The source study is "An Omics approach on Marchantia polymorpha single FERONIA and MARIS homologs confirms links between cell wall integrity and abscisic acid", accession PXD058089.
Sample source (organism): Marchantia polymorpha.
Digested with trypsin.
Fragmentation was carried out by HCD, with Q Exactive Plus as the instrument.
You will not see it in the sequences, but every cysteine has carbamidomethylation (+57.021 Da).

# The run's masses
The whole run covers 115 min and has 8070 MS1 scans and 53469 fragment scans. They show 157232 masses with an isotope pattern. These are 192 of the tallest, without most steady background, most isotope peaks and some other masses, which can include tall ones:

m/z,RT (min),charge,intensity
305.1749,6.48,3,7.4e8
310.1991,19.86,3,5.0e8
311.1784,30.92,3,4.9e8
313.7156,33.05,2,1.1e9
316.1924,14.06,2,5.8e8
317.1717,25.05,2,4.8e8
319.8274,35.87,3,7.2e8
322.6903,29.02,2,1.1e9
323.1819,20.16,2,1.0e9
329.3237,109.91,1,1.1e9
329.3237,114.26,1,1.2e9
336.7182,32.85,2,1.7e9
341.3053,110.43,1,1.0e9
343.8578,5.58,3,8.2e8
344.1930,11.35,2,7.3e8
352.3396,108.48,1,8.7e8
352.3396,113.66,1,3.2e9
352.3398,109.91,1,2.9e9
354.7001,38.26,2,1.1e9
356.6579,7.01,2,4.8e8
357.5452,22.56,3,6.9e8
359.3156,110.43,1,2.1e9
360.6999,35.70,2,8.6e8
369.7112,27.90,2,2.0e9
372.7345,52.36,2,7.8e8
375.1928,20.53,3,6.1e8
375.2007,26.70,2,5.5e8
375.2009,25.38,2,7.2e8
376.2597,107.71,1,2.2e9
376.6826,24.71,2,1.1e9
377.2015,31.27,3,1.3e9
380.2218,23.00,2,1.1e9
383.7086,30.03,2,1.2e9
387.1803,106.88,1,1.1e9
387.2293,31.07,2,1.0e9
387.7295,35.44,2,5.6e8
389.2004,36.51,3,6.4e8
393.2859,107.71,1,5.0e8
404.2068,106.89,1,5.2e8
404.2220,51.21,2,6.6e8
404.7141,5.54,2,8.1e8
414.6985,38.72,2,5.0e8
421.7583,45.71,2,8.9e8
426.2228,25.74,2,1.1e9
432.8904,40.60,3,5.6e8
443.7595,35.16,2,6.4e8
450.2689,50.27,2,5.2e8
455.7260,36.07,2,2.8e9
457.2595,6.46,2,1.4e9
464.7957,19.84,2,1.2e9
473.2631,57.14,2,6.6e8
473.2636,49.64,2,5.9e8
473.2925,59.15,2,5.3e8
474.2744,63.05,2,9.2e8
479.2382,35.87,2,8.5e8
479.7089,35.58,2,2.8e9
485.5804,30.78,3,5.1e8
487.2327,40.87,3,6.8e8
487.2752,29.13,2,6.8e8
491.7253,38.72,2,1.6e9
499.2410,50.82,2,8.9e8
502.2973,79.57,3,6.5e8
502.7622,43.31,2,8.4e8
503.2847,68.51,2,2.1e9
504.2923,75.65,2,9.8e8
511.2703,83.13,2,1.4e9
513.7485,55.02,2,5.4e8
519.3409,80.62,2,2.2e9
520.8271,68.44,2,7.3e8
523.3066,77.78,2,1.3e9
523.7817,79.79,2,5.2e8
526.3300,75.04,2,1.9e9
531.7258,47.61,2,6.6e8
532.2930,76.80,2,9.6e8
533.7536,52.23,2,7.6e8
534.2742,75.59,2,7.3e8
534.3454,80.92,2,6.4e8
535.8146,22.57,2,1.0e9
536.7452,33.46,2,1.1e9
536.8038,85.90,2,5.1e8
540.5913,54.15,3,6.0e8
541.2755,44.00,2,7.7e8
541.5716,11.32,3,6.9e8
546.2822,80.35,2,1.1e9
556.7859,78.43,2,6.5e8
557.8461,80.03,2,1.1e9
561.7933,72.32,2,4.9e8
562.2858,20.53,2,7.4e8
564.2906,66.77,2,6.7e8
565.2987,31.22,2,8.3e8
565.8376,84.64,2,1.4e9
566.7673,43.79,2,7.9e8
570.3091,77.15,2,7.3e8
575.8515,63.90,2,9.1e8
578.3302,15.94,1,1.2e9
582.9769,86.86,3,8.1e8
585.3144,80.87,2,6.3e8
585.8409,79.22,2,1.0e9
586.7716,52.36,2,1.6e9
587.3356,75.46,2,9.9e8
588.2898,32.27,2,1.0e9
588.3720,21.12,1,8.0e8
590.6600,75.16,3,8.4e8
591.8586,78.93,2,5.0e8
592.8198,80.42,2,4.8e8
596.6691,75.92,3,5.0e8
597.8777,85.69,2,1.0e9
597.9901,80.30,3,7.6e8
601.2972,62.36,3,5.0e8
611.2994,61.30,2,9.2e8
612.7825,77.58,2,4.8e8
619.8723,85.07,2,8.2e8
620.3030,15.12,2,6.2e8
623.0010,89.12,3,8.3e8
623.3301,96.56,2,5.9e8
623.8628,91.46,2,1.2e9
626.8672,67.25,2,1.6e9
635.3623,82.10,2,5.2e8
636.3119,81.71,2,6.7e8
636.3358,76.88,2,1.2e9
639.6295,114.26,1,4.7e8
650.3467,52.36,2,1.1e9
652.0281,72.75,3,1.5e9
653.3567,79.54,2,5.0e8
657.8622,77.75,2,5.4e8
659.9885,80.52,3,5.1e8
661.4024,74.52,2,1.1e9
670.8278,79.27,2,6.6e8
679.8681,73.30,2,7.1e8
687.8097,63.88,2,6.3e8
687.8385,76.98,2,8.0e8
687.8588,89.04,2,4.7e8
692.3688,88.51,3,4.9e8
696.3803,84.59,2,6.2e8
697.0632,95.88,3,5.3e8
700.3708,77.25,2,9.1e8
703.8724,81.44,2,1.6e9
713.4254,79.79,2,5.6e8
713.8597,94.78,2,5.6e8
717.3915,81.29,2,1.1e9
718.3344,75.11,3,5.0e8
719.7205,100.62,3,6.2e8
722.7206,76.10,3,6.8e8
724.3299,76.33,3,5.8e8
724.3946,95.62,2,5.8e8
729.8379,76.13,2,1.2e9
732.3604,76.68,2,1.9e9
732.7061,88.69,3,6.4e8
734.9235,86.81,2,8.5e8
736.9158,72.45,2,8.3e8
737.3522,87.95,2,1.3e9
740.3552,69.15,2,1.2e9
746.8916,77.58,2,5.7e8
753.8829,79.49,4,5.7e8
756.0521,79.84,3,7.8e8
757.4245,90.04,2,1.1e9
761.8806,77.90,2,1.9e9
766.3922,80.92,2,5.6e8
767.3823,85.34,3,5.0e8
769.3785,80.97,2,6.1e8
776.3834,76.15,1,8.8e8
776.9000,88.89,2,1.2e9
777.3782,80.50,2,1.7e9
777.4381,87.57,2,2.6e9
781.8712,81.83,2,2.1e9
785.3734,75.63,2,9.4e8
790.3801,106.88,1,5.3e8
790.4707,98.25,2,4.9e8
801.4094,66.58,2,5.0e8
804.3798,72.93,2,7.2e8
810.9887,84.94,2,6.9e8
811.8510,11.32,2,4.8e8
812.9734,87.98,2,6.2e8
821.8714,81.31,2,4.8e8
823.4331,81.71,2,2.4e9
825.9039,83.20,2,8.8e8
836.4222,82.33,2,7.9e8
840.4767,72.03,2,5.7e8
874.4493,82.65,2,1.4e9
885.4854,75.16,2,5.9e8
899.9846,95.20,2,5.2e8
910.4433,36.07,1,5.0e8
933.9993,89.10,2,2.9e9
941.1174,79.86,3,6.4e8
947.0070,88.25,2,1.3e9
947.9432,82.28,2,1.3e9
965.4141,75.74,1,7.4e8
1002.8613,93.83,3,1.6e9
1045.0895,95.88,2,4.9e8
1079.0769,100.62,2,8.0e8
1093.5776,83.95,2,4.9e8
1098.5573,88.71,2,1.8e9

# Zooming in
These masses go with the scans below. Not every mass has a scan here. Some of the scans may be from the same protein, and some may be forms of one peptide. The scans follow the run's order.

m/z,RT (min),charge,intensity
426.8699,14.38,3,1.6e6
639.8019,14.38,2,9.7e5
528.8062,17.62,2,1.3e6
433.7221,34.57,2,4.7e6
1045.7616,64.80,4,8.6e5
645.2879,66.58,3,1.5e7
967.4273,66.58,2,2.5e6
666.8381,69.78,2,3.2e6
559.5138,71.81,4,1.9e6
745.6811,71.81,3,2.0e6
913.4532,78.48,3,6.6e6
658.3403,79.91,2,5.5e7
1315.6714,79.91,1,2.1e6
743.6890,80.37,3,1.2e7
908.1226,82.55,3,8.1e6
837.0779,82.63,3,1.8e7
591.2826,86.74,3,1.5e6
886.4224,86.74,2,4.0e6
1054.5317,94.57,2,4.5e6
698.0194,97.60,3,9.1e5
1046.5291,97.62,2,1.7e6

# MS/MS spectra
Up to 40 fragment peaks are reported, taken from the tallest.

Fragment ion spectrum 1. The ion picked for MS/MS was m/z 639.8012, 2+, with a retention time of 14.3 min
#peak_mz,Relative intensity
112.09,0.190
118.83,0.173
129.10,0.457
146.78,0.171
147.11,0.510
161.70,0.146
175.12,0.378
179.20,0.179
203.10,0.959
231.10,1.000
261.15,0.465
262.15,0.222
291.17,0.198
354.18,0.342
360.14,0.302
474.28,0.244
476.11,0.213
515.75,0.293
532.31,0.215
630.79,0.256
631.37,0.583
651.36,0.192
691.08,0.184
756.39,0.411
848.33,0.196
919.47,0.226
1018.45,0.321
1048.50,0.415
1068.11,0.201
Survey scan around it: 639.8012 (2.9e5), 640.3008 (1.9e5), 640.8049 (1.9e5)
What each peak is: 129.10 y1-H2O, 147.11 y1, 203.10 a2, 231.10 b2, 261.15 y2, 360.14 b3, 515.75 y9-H2O++, 532.31 y5, 630.79 parent-H2O++, 651.36 y6-H2O, 756.39 y7, 848.33 b7, 919.47 y8, 1018.45 b9, 1048.50 y9
Peptide: TEEYSHTAVNK [99%]
From: Alkaline/neutral invertase (AXG93_2528s2080, A0A176WNW2)

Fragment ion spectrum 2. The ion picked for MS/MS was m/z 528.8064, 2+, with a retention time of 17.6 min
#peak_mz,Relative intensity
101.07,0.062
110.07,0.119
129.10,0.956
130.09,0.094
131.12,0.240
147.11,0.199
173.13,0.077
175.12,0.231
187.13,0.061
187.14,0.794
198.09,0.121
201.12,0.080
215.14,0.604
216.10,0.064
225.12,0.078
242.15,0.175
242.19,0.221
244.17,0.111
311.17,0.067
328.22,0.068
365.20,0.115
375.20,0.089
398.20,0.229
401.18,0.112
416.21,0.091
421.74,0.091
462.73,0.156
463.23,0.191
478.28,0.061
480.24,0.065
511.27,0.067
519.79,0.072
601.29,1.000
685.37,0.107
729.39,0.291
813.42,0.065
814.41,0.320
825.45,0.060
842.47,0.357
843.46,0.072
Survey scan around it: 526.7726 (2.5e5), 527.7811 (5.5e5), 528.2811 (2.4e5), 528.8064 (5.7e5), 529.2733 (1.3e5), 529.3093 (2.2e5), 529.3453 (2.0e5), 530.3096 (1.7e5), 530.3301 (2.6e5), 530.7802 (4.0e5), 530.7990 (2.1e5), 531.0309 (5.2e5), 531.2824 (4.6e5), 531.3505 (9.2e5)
What each peak is: 129.10 y1-H2O, 130.09 y1-NH3, 147.11 y1, 187.14 a2, 215.14 b2, 242.19 internal LK, 328.22 b3, 365.20 y7++, 375.20 y4, 421.74 y8++, 478.28 y9++, 601.29 y6, 729.39 y7, 825.45 y8-NH3, 842.47 y8
Peptide: TLLKPENGGK [99%]
From: Alkaline/neutral invertase (AXG93_2528s2080, A0A176WNW2)

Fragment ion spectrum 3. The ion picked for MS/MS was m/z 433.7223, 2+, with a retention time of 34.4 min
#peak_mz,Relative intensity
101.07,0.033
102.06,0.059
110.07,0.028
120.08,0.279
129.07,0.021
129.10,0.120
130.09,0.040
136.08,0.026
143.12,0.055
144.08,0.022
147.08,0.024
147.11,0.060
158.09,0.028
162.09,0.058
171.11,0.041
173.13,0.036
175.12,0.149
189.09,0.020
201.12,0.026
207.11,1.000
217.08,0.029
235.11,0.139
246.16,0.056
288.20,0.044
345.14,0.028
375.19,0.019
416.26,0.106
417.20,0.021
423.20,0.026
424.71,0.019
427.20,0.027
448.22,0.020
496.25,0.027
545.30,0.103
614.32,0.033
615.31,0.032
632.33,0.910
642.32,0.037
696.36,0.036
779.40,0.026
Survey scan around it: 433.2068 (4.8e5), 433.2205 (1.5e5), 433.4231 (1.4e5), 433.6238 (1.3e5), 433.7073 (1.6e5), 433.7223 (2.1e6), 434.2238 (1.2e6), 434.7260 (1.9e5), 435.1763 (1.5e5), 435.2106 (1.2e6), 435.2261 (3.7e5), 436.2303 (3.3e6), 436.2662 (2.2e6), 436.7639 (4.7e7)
What each peak is: 101.07 Q immonium, 102.06 E immonium, 120.08 F immonium, 158.09 y1-NH3, 175.12 y1, 189.09 internal SE-CO, 207.11 a2, 217.08 internal SE, 235.11 b2, 288.20 y2, 345.14 internal SEQ, 416.26 y3, 424.71 parent-H2O++, 545.30 y4, 614.32 y5-H2O, 615.31 y5-NH3, 632.33 y5, 779.40 y6
Peptide: SFSEQLR [99%]
From: Alkaline/neutral invertase (AXG93_2528s2080, A0A176WNW2)

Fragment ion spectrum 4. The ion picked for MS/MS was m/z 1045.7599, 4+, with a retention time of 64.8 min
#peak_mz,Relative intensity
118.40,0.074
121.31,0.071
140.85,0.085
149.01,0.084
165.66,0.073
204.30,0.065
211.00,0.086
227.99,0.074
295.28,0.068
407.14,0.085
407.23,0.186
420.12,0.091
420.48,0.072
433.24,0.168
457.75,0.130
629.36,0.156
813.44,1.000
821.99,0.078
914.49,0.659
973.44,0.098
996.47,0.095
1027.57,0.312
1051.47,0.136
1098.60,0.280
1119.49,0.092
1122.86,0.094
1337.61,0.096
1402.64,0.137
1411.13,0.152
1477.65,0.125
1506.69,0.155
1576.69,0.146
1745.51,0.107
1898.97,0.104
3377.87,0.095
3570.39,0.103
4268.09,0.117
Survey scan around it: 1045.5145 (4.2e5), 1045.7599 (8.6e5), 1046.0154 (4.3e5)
What each peak is: 407.14 internal M(ox)MQ, 407.23 y8++, 433.24 y4, 457.75 y9++, 629.36 y6, 813.44 y8, 914.49 y9, 1027.57 y10, 1051.47 b30+++, 1098.60 y11, 1122.86 b32+++, 1402.64 b27-H2O++
Peptide: AKVEETTTSSVTN(deam)ASPSNVQHTTTTTM(ox)MQAITPSPVTGQK with an M+1 precursor [20%] or AKVEETTTSSVTNASPSN(deam)VQHTTTTTM(ox)MQAITPSPVTGQK with an M+1 precursor [15%] or AKVEETTTSSVTNASPSNVQHTTTTTM(ox)MQAITPSPVTGQK with an M+2 precursor [10%] or AKVEETTTSSVTNASPSNVQHTTTTTMM(ox)QAITPSPVTGQK with an M+2 precursor [5%]
From: GB1/RHD3-type G domain-containing protein (Mp_5g01230, A0AAF6BDQ5), if the peptide is right

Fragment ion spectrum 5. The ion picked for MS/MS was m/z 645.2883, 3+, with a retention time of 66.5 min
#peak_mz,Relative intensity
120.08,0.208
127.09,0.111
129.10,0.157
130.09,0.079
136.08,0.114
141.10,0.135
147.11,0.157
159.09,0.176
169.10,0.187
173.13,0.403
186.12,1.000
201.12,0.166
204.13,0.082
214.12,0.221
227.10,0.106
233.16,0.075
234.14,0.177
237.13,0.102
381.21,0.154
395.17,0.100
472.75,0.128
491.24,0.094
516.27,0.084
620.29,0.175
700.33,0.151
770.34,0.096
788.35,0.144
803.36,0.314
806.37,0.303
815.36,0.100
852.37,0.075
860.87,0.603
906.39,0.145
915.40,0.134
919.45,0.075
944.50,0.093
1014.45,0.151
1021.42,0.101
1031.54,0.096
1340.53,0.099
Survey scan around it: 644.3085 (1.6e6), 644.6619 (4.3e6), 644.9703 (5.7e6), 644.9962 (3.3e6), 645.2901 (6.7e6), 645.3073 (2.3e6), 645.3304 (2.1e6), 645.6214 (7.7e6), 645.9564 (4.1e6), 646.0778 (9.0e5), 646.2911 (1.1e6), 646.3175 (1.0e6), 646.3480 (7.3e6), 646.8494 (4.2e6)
What each peak is: 120.08 F immonium, 129.10 y1-H2O, 130.09 y1-NH3, 136.08 Y immonium, 147.11 y1, 186.12 a2, 214.12 b2, 234.14 y2, 381.21 y3, 700.33 y6, 803.36 y14++, 815.36 y7, 860.87 y15++
Peptide: NVDGYRPTTDN(deam)GFDFSK [90%]
From: Alkaline/neutral invertase (AXG93_2528s2080, A0A176WNW2)

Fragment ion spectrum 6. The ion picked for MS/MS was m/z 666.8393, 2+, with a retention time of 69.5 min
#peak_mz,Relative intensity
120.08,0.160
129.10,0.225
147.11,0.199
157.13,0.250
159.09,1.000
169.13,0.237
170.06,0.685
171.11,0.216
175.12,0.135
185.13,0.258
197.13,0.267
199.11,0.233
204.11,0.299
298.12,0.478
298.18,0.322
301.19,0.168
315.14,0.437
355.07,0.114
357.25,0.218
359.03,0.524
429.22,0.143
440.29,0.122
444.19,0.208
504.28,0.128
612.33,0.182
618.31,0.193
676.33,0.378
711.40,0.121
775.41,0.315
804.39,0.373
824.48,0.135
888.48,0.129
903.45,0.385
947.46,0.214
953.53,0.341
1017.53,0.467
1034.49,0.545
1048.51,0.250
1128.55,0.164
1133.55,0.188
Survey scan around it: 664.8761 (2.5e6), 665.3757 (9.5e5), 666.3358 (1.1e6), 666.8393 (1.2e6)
What each peak is: 129.10 y1-H2O, 147.11 y1, 159.09 W immonium, 298.12 b2-NH3, 315.14 b2, 357.25 y3, 440.29 y4-CH4SO, 444.19 b3, 504.28 y4, 612.33 y6-CH4SO, 676.33 y6, 711.40 y7-CH4SO, 775.41 y7, 824.48 y8-CH4SO, 888.48 y8, 953.53 y9-CH4SO, 1017.53 y9
Peptide: WQELVGDM(ox)PLK with an M+1 precursor [99%]
From: Alkaline/neutral invertase (AXG93_2528s2080, A0A176WNW2)

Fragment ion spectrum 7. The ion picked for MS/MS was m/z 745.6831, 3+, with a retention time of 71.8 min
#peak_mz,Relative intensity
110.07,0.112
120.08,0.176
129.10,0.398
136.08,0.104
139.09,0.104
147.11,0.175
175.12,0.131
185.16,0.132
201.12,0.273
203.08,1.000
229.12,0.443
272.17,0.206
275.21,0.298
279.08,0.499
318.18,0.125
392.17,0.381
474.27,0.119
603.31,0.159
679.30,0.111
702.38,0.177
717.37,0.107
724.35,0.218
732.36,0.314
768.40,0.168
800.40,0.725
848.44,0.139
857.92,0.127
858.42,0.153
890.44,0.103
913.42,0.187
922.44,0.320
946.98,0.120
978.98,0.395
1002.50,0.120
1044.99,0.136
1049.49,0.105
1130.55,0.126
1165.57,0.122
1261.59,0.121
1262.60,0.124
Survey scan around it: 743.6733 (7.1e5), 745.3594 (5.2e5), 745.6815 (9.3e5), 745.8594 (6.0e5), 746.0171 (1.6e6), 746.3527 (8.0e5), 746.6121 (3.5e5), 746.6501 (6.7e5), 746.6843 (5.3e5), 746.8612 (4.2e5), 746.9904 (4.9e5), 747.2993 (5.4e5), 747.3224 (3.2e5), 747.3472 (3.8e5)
What each peak is: 110.07 H immonium, 129.10 y1-H2O, 147.11 y1, 275.21 y2, 279.08 b2, 392.17 b3, 724.35 parent-CH4SO+++, 768.40 y14-CH4SO++, 800.40 y14++, 848.44 y7, 857.92 y15++, 858.42 y15++ isotope, 890.44 y16-CH4SO++, 922.44 y16++, 946.98 y17-CH4SO++, 978.98 y17++, 1165.57 y10
Peptide: M(ox)MLEDPSHLGM(ox)ISLEEDKK [45%] or MM(ox)LEDPSHLGM(ox)ISLEEDKK [45%]
The site of the modification is ambiguous.
From: Alkaline/neutral invertase (AXG93_2528s2080, A0A176WNW2)
Probably mixed in: VEMGANWVEGVNGK (2+), giving 229.12 b2, 318.18 y3, 474.27 y5, 603.31 y6, 702.38 y7, 1002.50 y9, 1261.59 y12

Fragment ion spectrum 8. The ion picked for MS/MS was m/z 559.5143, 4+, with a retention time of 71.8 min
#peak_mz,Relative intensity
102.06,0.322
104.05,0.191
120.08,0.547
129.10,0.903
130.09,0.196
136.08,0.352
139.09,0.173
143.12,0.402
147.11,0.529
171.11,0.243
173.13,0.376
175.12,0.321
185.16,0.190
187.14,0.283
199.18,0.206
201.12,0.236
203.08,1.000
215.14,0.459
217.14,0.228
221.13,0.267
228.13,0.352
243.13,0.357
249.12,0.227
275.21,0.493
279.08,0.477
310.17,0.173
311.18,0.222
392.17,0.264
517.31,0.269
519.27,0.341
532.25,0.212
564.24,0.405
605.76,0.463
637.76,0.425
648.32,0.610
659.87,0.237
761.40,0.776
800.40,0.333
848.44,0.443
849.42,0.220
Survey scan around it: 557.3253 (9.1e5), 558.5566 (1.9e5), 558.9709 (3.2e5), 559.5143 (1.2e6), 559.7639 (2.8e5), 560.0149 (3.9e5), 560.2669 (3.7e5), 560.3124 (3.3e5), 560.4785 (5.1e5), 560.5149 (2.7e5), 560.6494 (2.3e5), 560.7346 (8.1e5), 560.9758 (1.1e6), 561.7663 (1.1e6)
What each peak is: 102.06 E immonium, 104.05 M immonium, 129.10 y1-H2O, 130.09 y1-NH3, 147.11 y1, 275.21 y2, 279.08 b2, 392.17 b3, 519.27 y4, 564.24 b10++, 637.76 b11++, 648.32 y5, 761.40 y6, 800.40 y14++, 848.44 y7
Peptide: M(ox)MLEDPSHLGM(ox)ISLEEDKK [65%] or MM(ox)LEDPSHLGM(ox)ISLEEDKK [30%]
The site of the modification is ambiguous.
From: Alkaline/neutral invertase (AXG93_2528s2080, A0A176WNW2)

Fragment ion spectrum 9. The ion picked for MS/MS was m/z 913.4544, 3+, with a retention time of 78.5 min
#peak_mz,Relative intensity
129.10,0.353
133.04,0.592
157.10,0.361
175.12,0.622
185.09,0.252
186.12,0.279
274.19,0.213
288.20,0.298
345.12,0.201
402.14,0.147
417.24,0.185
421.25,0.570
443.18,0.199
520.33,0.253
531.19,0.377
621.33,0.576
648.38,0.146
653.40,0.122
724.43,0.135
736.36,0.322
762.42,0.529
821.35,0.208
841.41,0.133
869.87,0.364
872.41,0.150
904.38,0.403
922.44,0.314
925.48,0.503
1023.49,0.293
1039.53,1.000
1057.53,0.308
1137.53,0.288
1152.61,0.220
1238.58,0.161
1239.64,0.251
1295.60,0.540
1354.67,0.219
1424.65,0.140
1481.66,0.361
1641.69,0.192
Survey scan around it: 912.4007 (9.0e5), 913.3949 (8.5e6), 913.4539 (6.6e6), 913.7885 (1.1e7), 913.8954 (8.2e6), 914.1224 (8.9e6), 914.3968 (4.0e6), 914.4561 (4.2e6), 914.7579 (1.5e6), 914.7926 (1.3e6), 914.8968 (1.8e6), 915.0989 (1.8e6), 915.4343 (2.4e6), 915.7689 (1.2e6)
What each peak is: 129.10 internal VG-CO, 157.10 internal VG, 175.12 y1, 186.12 b2, 274.19 y2, 421.25 y3, 443.18 internal DPTE, 520.33 y4, 648.38 y5, 653.40 b7, 724.43 b8, 762.42 y6, 841.41 y14++, 925.48 y7, 1039.53 y8, 1057.53 b11, 1152.61 y9, 1239.64 y10, 1354.67 y11
Peptide: GKPVGTIAAM(ox)DPTEDSLNYNQVFVR [99%]
From: Alkaline/neutral invertase (AXG93_2528s2080, A0A176WNW2)
Probably mixed in: SPCGEGTNTWDGFELR (2+), giving 185.09 b2, 288.20 y2, 345.12 b3, 402.14 b4, 417.24 y3, 531.19 b5, 621.33 y5, 736.36 y6, 922.44 y7, 1023.49 y8, 1137.53 y9, 1238.58 y10, 1295.60 y11, 1424.65 y12, 1481.66 y13, 1641.69 y14

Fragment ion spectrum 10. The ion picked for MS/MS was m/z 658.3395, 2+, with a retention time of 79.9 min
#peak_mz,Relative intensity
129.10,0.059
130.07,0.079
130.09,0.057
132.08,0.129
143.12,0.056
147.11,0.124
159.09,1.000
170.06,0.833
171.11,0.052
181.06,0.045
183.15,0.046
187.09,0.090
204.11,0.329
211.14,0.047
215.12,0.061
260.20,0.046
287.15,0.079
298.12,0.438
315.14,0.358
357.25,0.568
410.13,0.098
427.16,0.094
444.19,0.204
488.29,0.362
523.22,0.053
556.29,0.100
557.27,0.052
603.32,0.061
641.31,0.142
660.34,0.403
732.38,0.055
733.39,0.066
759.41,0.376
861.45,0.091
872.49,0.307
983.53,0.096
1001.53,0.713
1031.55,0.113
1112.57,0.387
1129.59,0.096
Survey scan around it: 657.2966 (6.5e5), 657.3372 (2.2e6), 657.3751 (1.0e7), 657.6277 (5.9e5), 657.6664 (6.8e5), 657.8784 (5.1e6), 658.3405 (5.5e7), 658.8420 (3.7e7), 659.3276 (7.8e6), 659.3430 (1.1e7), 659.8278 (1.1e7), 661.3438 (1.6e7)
What each peak is: 129.10 y1-H2O, 130.09 y1-NH3, 147.11 y1, 159.09 W immonium, 183.15 internal PL-CO, 211.14 internal PL, 260.20 y2, 287.15 a2, 298.12 b2-NH3, 315.14 b2, 357.25 y3, 427.16 b3-NH3, 444.19 b3, 488.29 y4, 556.29 y10-H2O++, 557.27 b4, 603.32 y5, 660.34 y6, 759.41 y7, 872.49 y8, 983.53 y9-H2O, 1001.53 y9, 1112.57 y10-NH3, 1129.59 y10
Peptide: WQELVGDMPLK [99%]
From: Alkaline/neutral invertase (AXG93_2528s2080, A0A176WNW2)

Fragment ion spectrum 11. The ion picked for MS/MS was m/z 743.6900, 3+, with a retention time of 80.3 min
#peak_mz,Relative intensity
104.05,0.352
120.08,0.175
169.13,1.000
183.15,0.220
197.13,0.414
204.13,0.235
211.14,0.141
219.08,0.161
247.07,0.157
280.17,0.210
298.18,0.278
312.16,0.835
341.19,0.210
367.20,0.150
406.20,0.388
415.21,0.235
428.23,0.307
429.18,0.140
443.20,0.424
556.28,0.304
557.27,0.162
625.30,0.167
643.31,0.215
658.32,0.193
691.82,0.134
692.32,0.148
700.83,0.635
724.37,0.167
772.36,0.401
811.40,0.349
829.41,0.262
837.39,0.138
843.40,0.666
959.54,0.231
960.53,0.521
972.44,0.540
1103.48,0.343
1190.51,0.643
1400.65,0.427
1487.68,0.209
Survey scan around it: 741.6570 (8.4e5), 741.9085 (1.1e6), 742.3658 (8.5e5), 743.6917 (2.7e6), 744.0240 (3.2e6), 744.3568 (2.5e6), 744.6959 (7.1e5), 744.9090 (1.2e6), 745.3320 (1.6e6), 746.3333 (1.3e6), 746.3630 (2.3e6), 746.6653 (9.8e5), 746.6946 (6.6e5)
What each peak is: 104.05 M immonium, 169.13 a2, 183.15 internal PL-CO, 197.13 b2, 204.13 y2, 211.14 internal PL, 219.08 internal SM, 247.07 internal DM, 280.17 internal SPL-H2O, 298.18 internal SPL, 312.16 b3, 341.19 y3, 428.23 y4, 443.20 b4, 556.28 b5, 557.27 y5, 625.30 b6-H2O, 643.31 b6, 658.32 y6, 691.82 y13-H2O++, 692.32 y13-NH3++, 700.83 y13++, 724.37 b7-H2O, 772.36 y7, 811.40 b8-H2O, 829.41 b8, 837.39 y16++, 843.40 y8, 972.44 y9, 1103.48 y10, 1190.51 y11, 1400.65 y13, 1487.68 y14
Peptide: PVDMLSVSPLSMEANTESHGK [99%]
From: Alkaline/neutral invertase (AXG93_2528s2080, A0A176WNW2)

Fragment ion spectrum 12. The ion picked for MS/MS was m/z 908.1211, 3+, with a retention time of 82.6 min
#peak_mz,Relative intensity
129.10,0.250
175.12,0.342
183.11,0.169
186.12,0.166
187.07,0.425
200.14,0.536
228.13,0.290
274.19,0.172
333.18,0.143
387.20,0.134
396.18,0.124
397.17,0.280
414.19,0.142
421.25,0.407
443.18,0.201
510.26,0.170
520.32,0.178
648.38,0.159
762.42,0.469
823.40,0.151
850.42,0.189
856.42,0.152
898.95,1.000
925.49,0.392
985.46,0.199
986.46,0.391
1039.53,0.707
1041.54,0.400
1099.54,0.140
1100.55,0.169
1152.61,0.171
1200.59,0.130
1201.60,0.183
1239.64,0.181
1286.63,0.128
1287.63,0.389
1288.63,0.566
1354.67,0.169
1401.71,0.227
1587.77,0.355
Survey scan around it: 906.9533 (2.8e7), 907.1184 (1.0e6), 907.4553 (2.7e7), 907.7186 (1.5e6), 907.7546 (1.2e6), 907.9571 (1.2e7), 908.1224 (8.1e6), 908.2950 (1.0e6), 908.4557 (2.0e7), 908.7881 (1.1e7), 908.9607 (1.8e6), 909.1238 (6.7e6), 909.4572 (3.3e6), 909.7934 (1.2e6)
Against scan 9, this peptide measures about 16.00 Da lighter. The peaks in common include that scan's y3, y4, y5, y6, y7, y8, y9 and y11. Shifted by that mass: that scan's b11 to 1041.54.
What each peak is: 175.12 y1, 183.11 b4-NH3++, 186.12 b2, 274.19 y2, 421.25 y3, 443.18 internal DPTE, 520.32 y4, 648.38 y5, 762.42 y6, 925.49 y7, 1039.53 y8, 1041.54 b11, 1152.61 y9, 1239.64 b13, 1354.67 y11
Peptide: GKPVGTIAAMDPTEDSLNYNQVFVR [99%]
From: Alkaline/neutral invertase (AXG93_2528s2080, A0A176WNW2)
Probably mixed in: QVGEISTIYFNDIGEK (2+), giving 228.13 b2, 333.18 y3, 414.19 b4, 985.46 y8, 1286.63 y11

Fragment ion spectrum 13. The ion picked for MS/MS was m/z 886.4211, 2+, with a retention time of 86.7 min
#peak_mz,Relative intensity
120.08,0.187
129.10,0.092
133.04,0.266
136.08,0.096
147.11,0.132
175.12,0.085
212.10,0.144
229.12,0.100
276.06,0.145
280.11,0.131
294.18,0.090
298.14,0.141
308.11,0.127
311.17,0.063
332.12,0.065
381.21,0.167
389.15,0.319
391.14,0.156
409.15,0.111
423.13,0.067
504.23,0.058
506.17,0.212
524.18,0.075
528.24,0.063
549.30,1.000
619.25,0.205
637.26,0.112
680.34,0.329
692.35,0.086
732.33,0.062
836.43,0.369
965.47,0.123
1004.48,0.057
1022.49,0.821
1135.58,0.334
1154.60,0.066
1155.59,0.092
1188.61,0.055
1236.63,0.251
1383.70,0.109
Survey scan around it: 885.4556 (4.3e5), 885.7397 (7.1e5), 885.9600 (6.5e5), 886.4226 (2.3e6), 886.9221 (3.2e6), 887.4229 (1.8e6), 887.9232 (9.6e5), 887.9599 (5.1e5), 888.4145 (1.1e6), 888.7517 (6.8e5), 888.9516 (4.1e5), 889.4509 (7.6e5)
What each peak is: 120.08 F immonium, 129.10 y1-H2O, 133.04 C(cam) immonium, 147.11 y1, 229.12 b2, 276.06 internal DC, 280.11 internal CF-CO, 294.18 y2, 308.11 internal CF, 381.21 y3, 389.15 b3, 391.14 internal CFT-H2O, 409.15 internal CFT, 423.13 internal DCF, 524.18 internal DCFT, 549.30 y5, 619.25 b5-H2O, 637.26 b5, 680.34 y6, 692.35 y13++, 732.33 b6-H2O, 836.43 y8, 965.47 y9, 1004.48 y10-H2O, 1022.49 y10, 1135.58 y11, 1236.63 y12, 1383.70 y13
Peptide: IDCFTLGEGVMPASFK [99%]
From: Alkaline/neutral invertase (AXG93_2528s2080, A0A176WNW2)

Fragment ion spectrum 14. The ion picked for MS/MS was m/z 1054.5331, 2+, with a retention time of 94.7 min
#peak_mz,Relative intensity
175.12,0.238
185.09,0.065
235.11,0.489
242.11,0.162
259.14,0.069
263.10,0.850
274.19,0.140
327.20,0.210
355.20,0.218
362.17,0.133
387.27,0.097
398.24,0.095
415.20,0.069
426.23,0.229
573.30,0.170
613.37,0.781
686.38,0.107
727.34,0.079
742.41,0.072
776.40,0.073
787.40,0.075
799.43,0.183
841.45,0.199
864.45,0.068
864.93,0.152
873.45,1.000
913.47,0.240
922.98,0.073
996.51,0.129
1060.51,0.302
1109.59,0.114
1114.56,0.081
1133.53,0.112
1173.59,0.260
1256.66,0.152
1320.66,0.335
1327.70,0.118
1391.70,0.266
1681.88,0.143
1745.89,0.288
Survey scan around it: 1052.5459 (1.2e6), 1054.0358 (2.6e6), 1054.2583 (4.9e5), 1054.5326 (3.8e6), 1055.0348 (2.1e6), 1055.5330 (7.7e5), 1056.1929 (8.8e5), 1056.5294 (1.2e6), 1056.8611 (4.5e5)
What each peak is: 175.12 y1, 185.09 internal PS, 235.11 a2, 242.11 internal PSG, 263.10 b2, 274.19 y2, 355.20 internal PSGL, 362.17 b3, 387.27 y3, 426.23 internal PSGLA, 573.30 internal PSGLAF, 613.37 y5, 742.41 y6, 787.40 b8, 799.43 y7, 841.45 y16-CH4SO++, 864.45 y16-H2O++, 864.93 y16-NH3++, 873.45 y16++, 913.47 y8, 922.98 y17++, 996.51 y18++, 1060.51 y9, 1109.59 y10-CH4SO, 1173.59 y10, 1256.66 y11-CH4SO, 1320.66 y11, 1327.70 y12-CH4SO, 1391.70 y12, 1681.88 y16-CH4SO, 1745.89 y16
Peptide: DFVPSGLAFLM(ox)NGEPEIVR with an M+1 precursor [99%]
From: Alkaline/neutral invertase (AXG93_2528s2080, A0A176WNW2)

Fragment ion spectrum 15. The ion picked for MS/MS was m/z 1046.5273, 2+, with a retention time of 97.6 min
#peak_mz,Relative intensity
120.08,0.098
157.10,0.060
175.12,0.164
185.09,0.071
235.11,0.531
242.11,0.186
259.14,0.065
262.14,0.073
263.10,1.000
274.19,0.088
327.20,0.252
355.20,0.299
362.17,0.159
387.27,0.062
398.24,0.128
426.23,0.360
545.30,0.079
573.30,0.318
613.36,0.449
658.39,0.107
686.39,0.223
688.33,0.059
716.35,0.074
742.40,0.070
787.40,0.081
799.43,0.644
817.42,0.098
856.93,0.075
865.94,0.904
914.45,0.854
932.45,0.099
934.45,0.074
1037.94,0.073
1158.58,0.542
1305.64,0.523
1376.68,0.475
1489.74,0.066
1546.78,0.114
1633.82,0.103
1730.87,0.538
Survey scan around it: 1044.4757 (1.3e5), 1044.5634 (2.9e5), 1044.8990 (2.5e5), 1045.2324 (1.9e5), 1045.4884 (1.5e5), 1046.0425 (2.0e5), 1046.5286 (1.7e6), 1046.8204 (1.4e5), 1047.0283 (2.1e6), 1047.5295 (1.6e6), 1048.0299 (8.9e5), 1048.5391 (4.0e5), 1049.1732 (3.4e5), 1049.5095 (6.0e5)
What each peak is: 120.08 F immonium, 157.10 internal PS-CO, 175.12 y1, 185.09 internal PS, 235.11 a2, 242.11 internal PSG, 263.10 b2, 274.19 y2, 355.20 internal PSGL, 362.17 b3, 387.27 y3, 426.23 internal PSGLA, 573.30 internal PSGLAF, 613.36 y5, 716.35 b7, 742.40 y6, 787.40 b8, 799.43 y7, 856.93 y16-H2O++, 865.94 y16++, 914.45 y8, 934.45 b9, 1158.58 y10, 1305.64 y11, 1376.68 y12, 1546.78 y14, 1633.82 y15, 1730.87 y16
Peptide: DFVPSGLAFLMN(deam)GEPEIVR [99%]
From: Alkaline/neutral invertase (AXG93_2528s2080, A0A176WNW2)

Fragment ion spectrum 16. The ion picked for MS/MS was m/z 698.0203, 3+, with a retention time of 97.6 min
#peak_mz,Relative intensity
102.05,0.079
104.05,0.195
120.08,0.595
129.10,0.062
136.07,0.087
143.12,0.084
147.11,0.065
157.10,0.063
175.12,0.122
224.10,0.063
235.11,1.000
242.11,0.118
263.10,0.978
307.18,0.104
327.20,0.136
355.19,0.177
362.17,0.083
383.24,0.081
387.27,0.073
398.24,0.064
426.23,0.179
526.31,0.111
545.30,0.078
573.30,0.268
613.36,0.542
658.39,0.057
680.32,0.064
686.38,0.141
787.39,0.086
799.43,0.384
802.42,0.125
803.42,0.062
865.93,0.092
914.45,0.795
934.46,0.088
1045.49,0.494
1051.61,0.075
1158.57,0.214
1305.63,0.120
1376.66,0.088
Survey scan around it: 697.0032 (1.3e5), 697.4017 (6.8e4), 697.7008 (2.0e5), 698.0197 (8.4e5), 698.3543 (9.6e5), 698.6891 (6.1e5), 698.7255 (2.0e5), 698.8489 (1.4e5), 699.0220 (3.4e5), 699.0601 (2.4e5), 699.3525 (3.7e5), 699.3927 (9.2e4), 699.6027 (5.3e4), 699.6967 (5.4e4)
The same neutral mass as scan 15, at another charge and at about the same time. Recurring here: scan 15's b9, y1, y3, y5, y7, y8, y10 and y16++.
What each peak is: 102.05 E immonium, 104.05 M immonium, 120.08 F immonium, 175.12 y1, 224.10 internal PSG-H2O, 235.11 a2, 242.11 internal PSG, 263.10 b2, 307.18 y5++, 355.19 internal PSGL, 362.17 b3, 387.27 y3, 426.23 internal PSGLA, 573.30 internal PSGLAF, 613.36 y5, 680.32 y12-NH3++, 787.39 b8, 799.43 y7, 865.93 y16++, 914.45 y8, 934.46 b9, 1045.49 y9, 1158.57 y10
Peptide: DFVPSGLAFLMN(deam)GEPEIVR [99%]
From: Alkaline/neutral invertase (AXG93_2528s2080, A0A176WNW2)

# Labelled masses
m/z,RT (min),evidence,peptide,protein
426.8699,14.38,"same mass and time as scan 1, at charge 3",TEEYSHTAVNK,Alkaline/neutral invertase (A0A176WNW2)
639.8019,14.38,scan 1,TEEYSHTAVNK,Alkaline/neutral invertase (A0A176WNW2)
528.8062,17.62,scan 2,TLLKPENGGK,Alkaline/neutral invertase (A0A176WNW2)
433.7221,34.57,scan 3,SFSEQLR,Alkaline/neutral invertase (A0A176WNW2)
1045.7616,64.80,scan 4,AKVEETTTSSVTN(deam)ASPSNVQHTTTTTM(ox)MQAITPSPVTGQK with an M+1 precursor (only a guess),"GB1/RHD3-type G domain-containing protein (A0AAF6BDQ5), if the peptide is right"
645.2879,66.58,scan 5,NVDGYRPTTDN(deam)GFDFSK,Alkaline/neutral invertase (A0A176WNW2)
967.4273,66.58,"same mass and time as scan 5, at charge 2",NVDGYRPTTDN(deam)GFDFSK,Alkaline/neutral invertase (A0A176WNW2)
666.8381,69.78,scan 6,WQELVGDM(ox)PLK with an M+1 precursor,Alkaline/neutral invertase (A0A176WNW2)
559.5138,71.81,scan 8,M(ox)MLEDPSHLGM(ox)ISLEEDKK (site uncertain),Alkaline/neutral invertase (A0A176WNW2)
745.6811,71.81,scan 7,M(ox)MLEDPSHLGM(ox)ISLEEDKK (site uncertain),Alkaline/neutral invertase (A0A176WNW2)
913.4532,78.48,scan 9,GKPVGTIAAM(ox)DPTEDSLNYNQVFVR,Alkaline/neutral invertase (A0A176WNW2)
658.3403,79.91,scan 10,WQELVGDMPLK,Alkaline/neutral invertase (A0A176WNW2)
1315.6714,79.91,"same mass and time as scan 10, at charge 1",WQELVGDMPLK,Alkaline/neutral invertase (A0A176WNW2)
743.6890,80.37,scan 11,PVDMLSVSPLSMEANTESHGK,Alkaline/neutral invertase (A0A176WNW2)
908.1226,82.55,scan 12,GKPVGTIAAMDPTEDSLNYNQVFVR,Alkaline/neutral invertase (A0A176WNW2)
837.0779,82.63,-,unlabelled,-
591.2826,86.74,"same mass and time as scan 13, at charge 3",IDCFTLGEGVMPASFK,Alkaline/neutral invertase (A0A176WNW2)
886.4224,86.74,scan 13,IDCFTLGEGVMPASFK,Alkaline/neutral invertase (A0A176WNW2)
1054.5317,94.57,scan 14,DFVPSGLAFLM(ox)NGEPEIVR with an M+1 precursor,Alkaline/neutral invertase (A0A176WNW2)
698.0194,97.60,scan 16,DFVPSGLAFLMN(deam)GEPEIVR,Alkaline/neutral invertase (A0A176WNW2)
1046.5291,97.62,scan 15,DFVPSGLAFLMN(deam)GEPEIVR,Alkaline/neutral invertase (A0A176WNW2)

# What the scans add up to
- Scans 1, 2, 3, 5, 6, 7, 8, 9, 10, 11, 12, 13, 14, 15 and 16: 10 peptides of Alkaline/neutral invertase (AXG93_2528s2080, A0A176WNW2). These scans cover residues 2-39, 61-67, 136-179, 195-210, 322-331, 367-377, 443-453 and 553-571 of its 587 residues.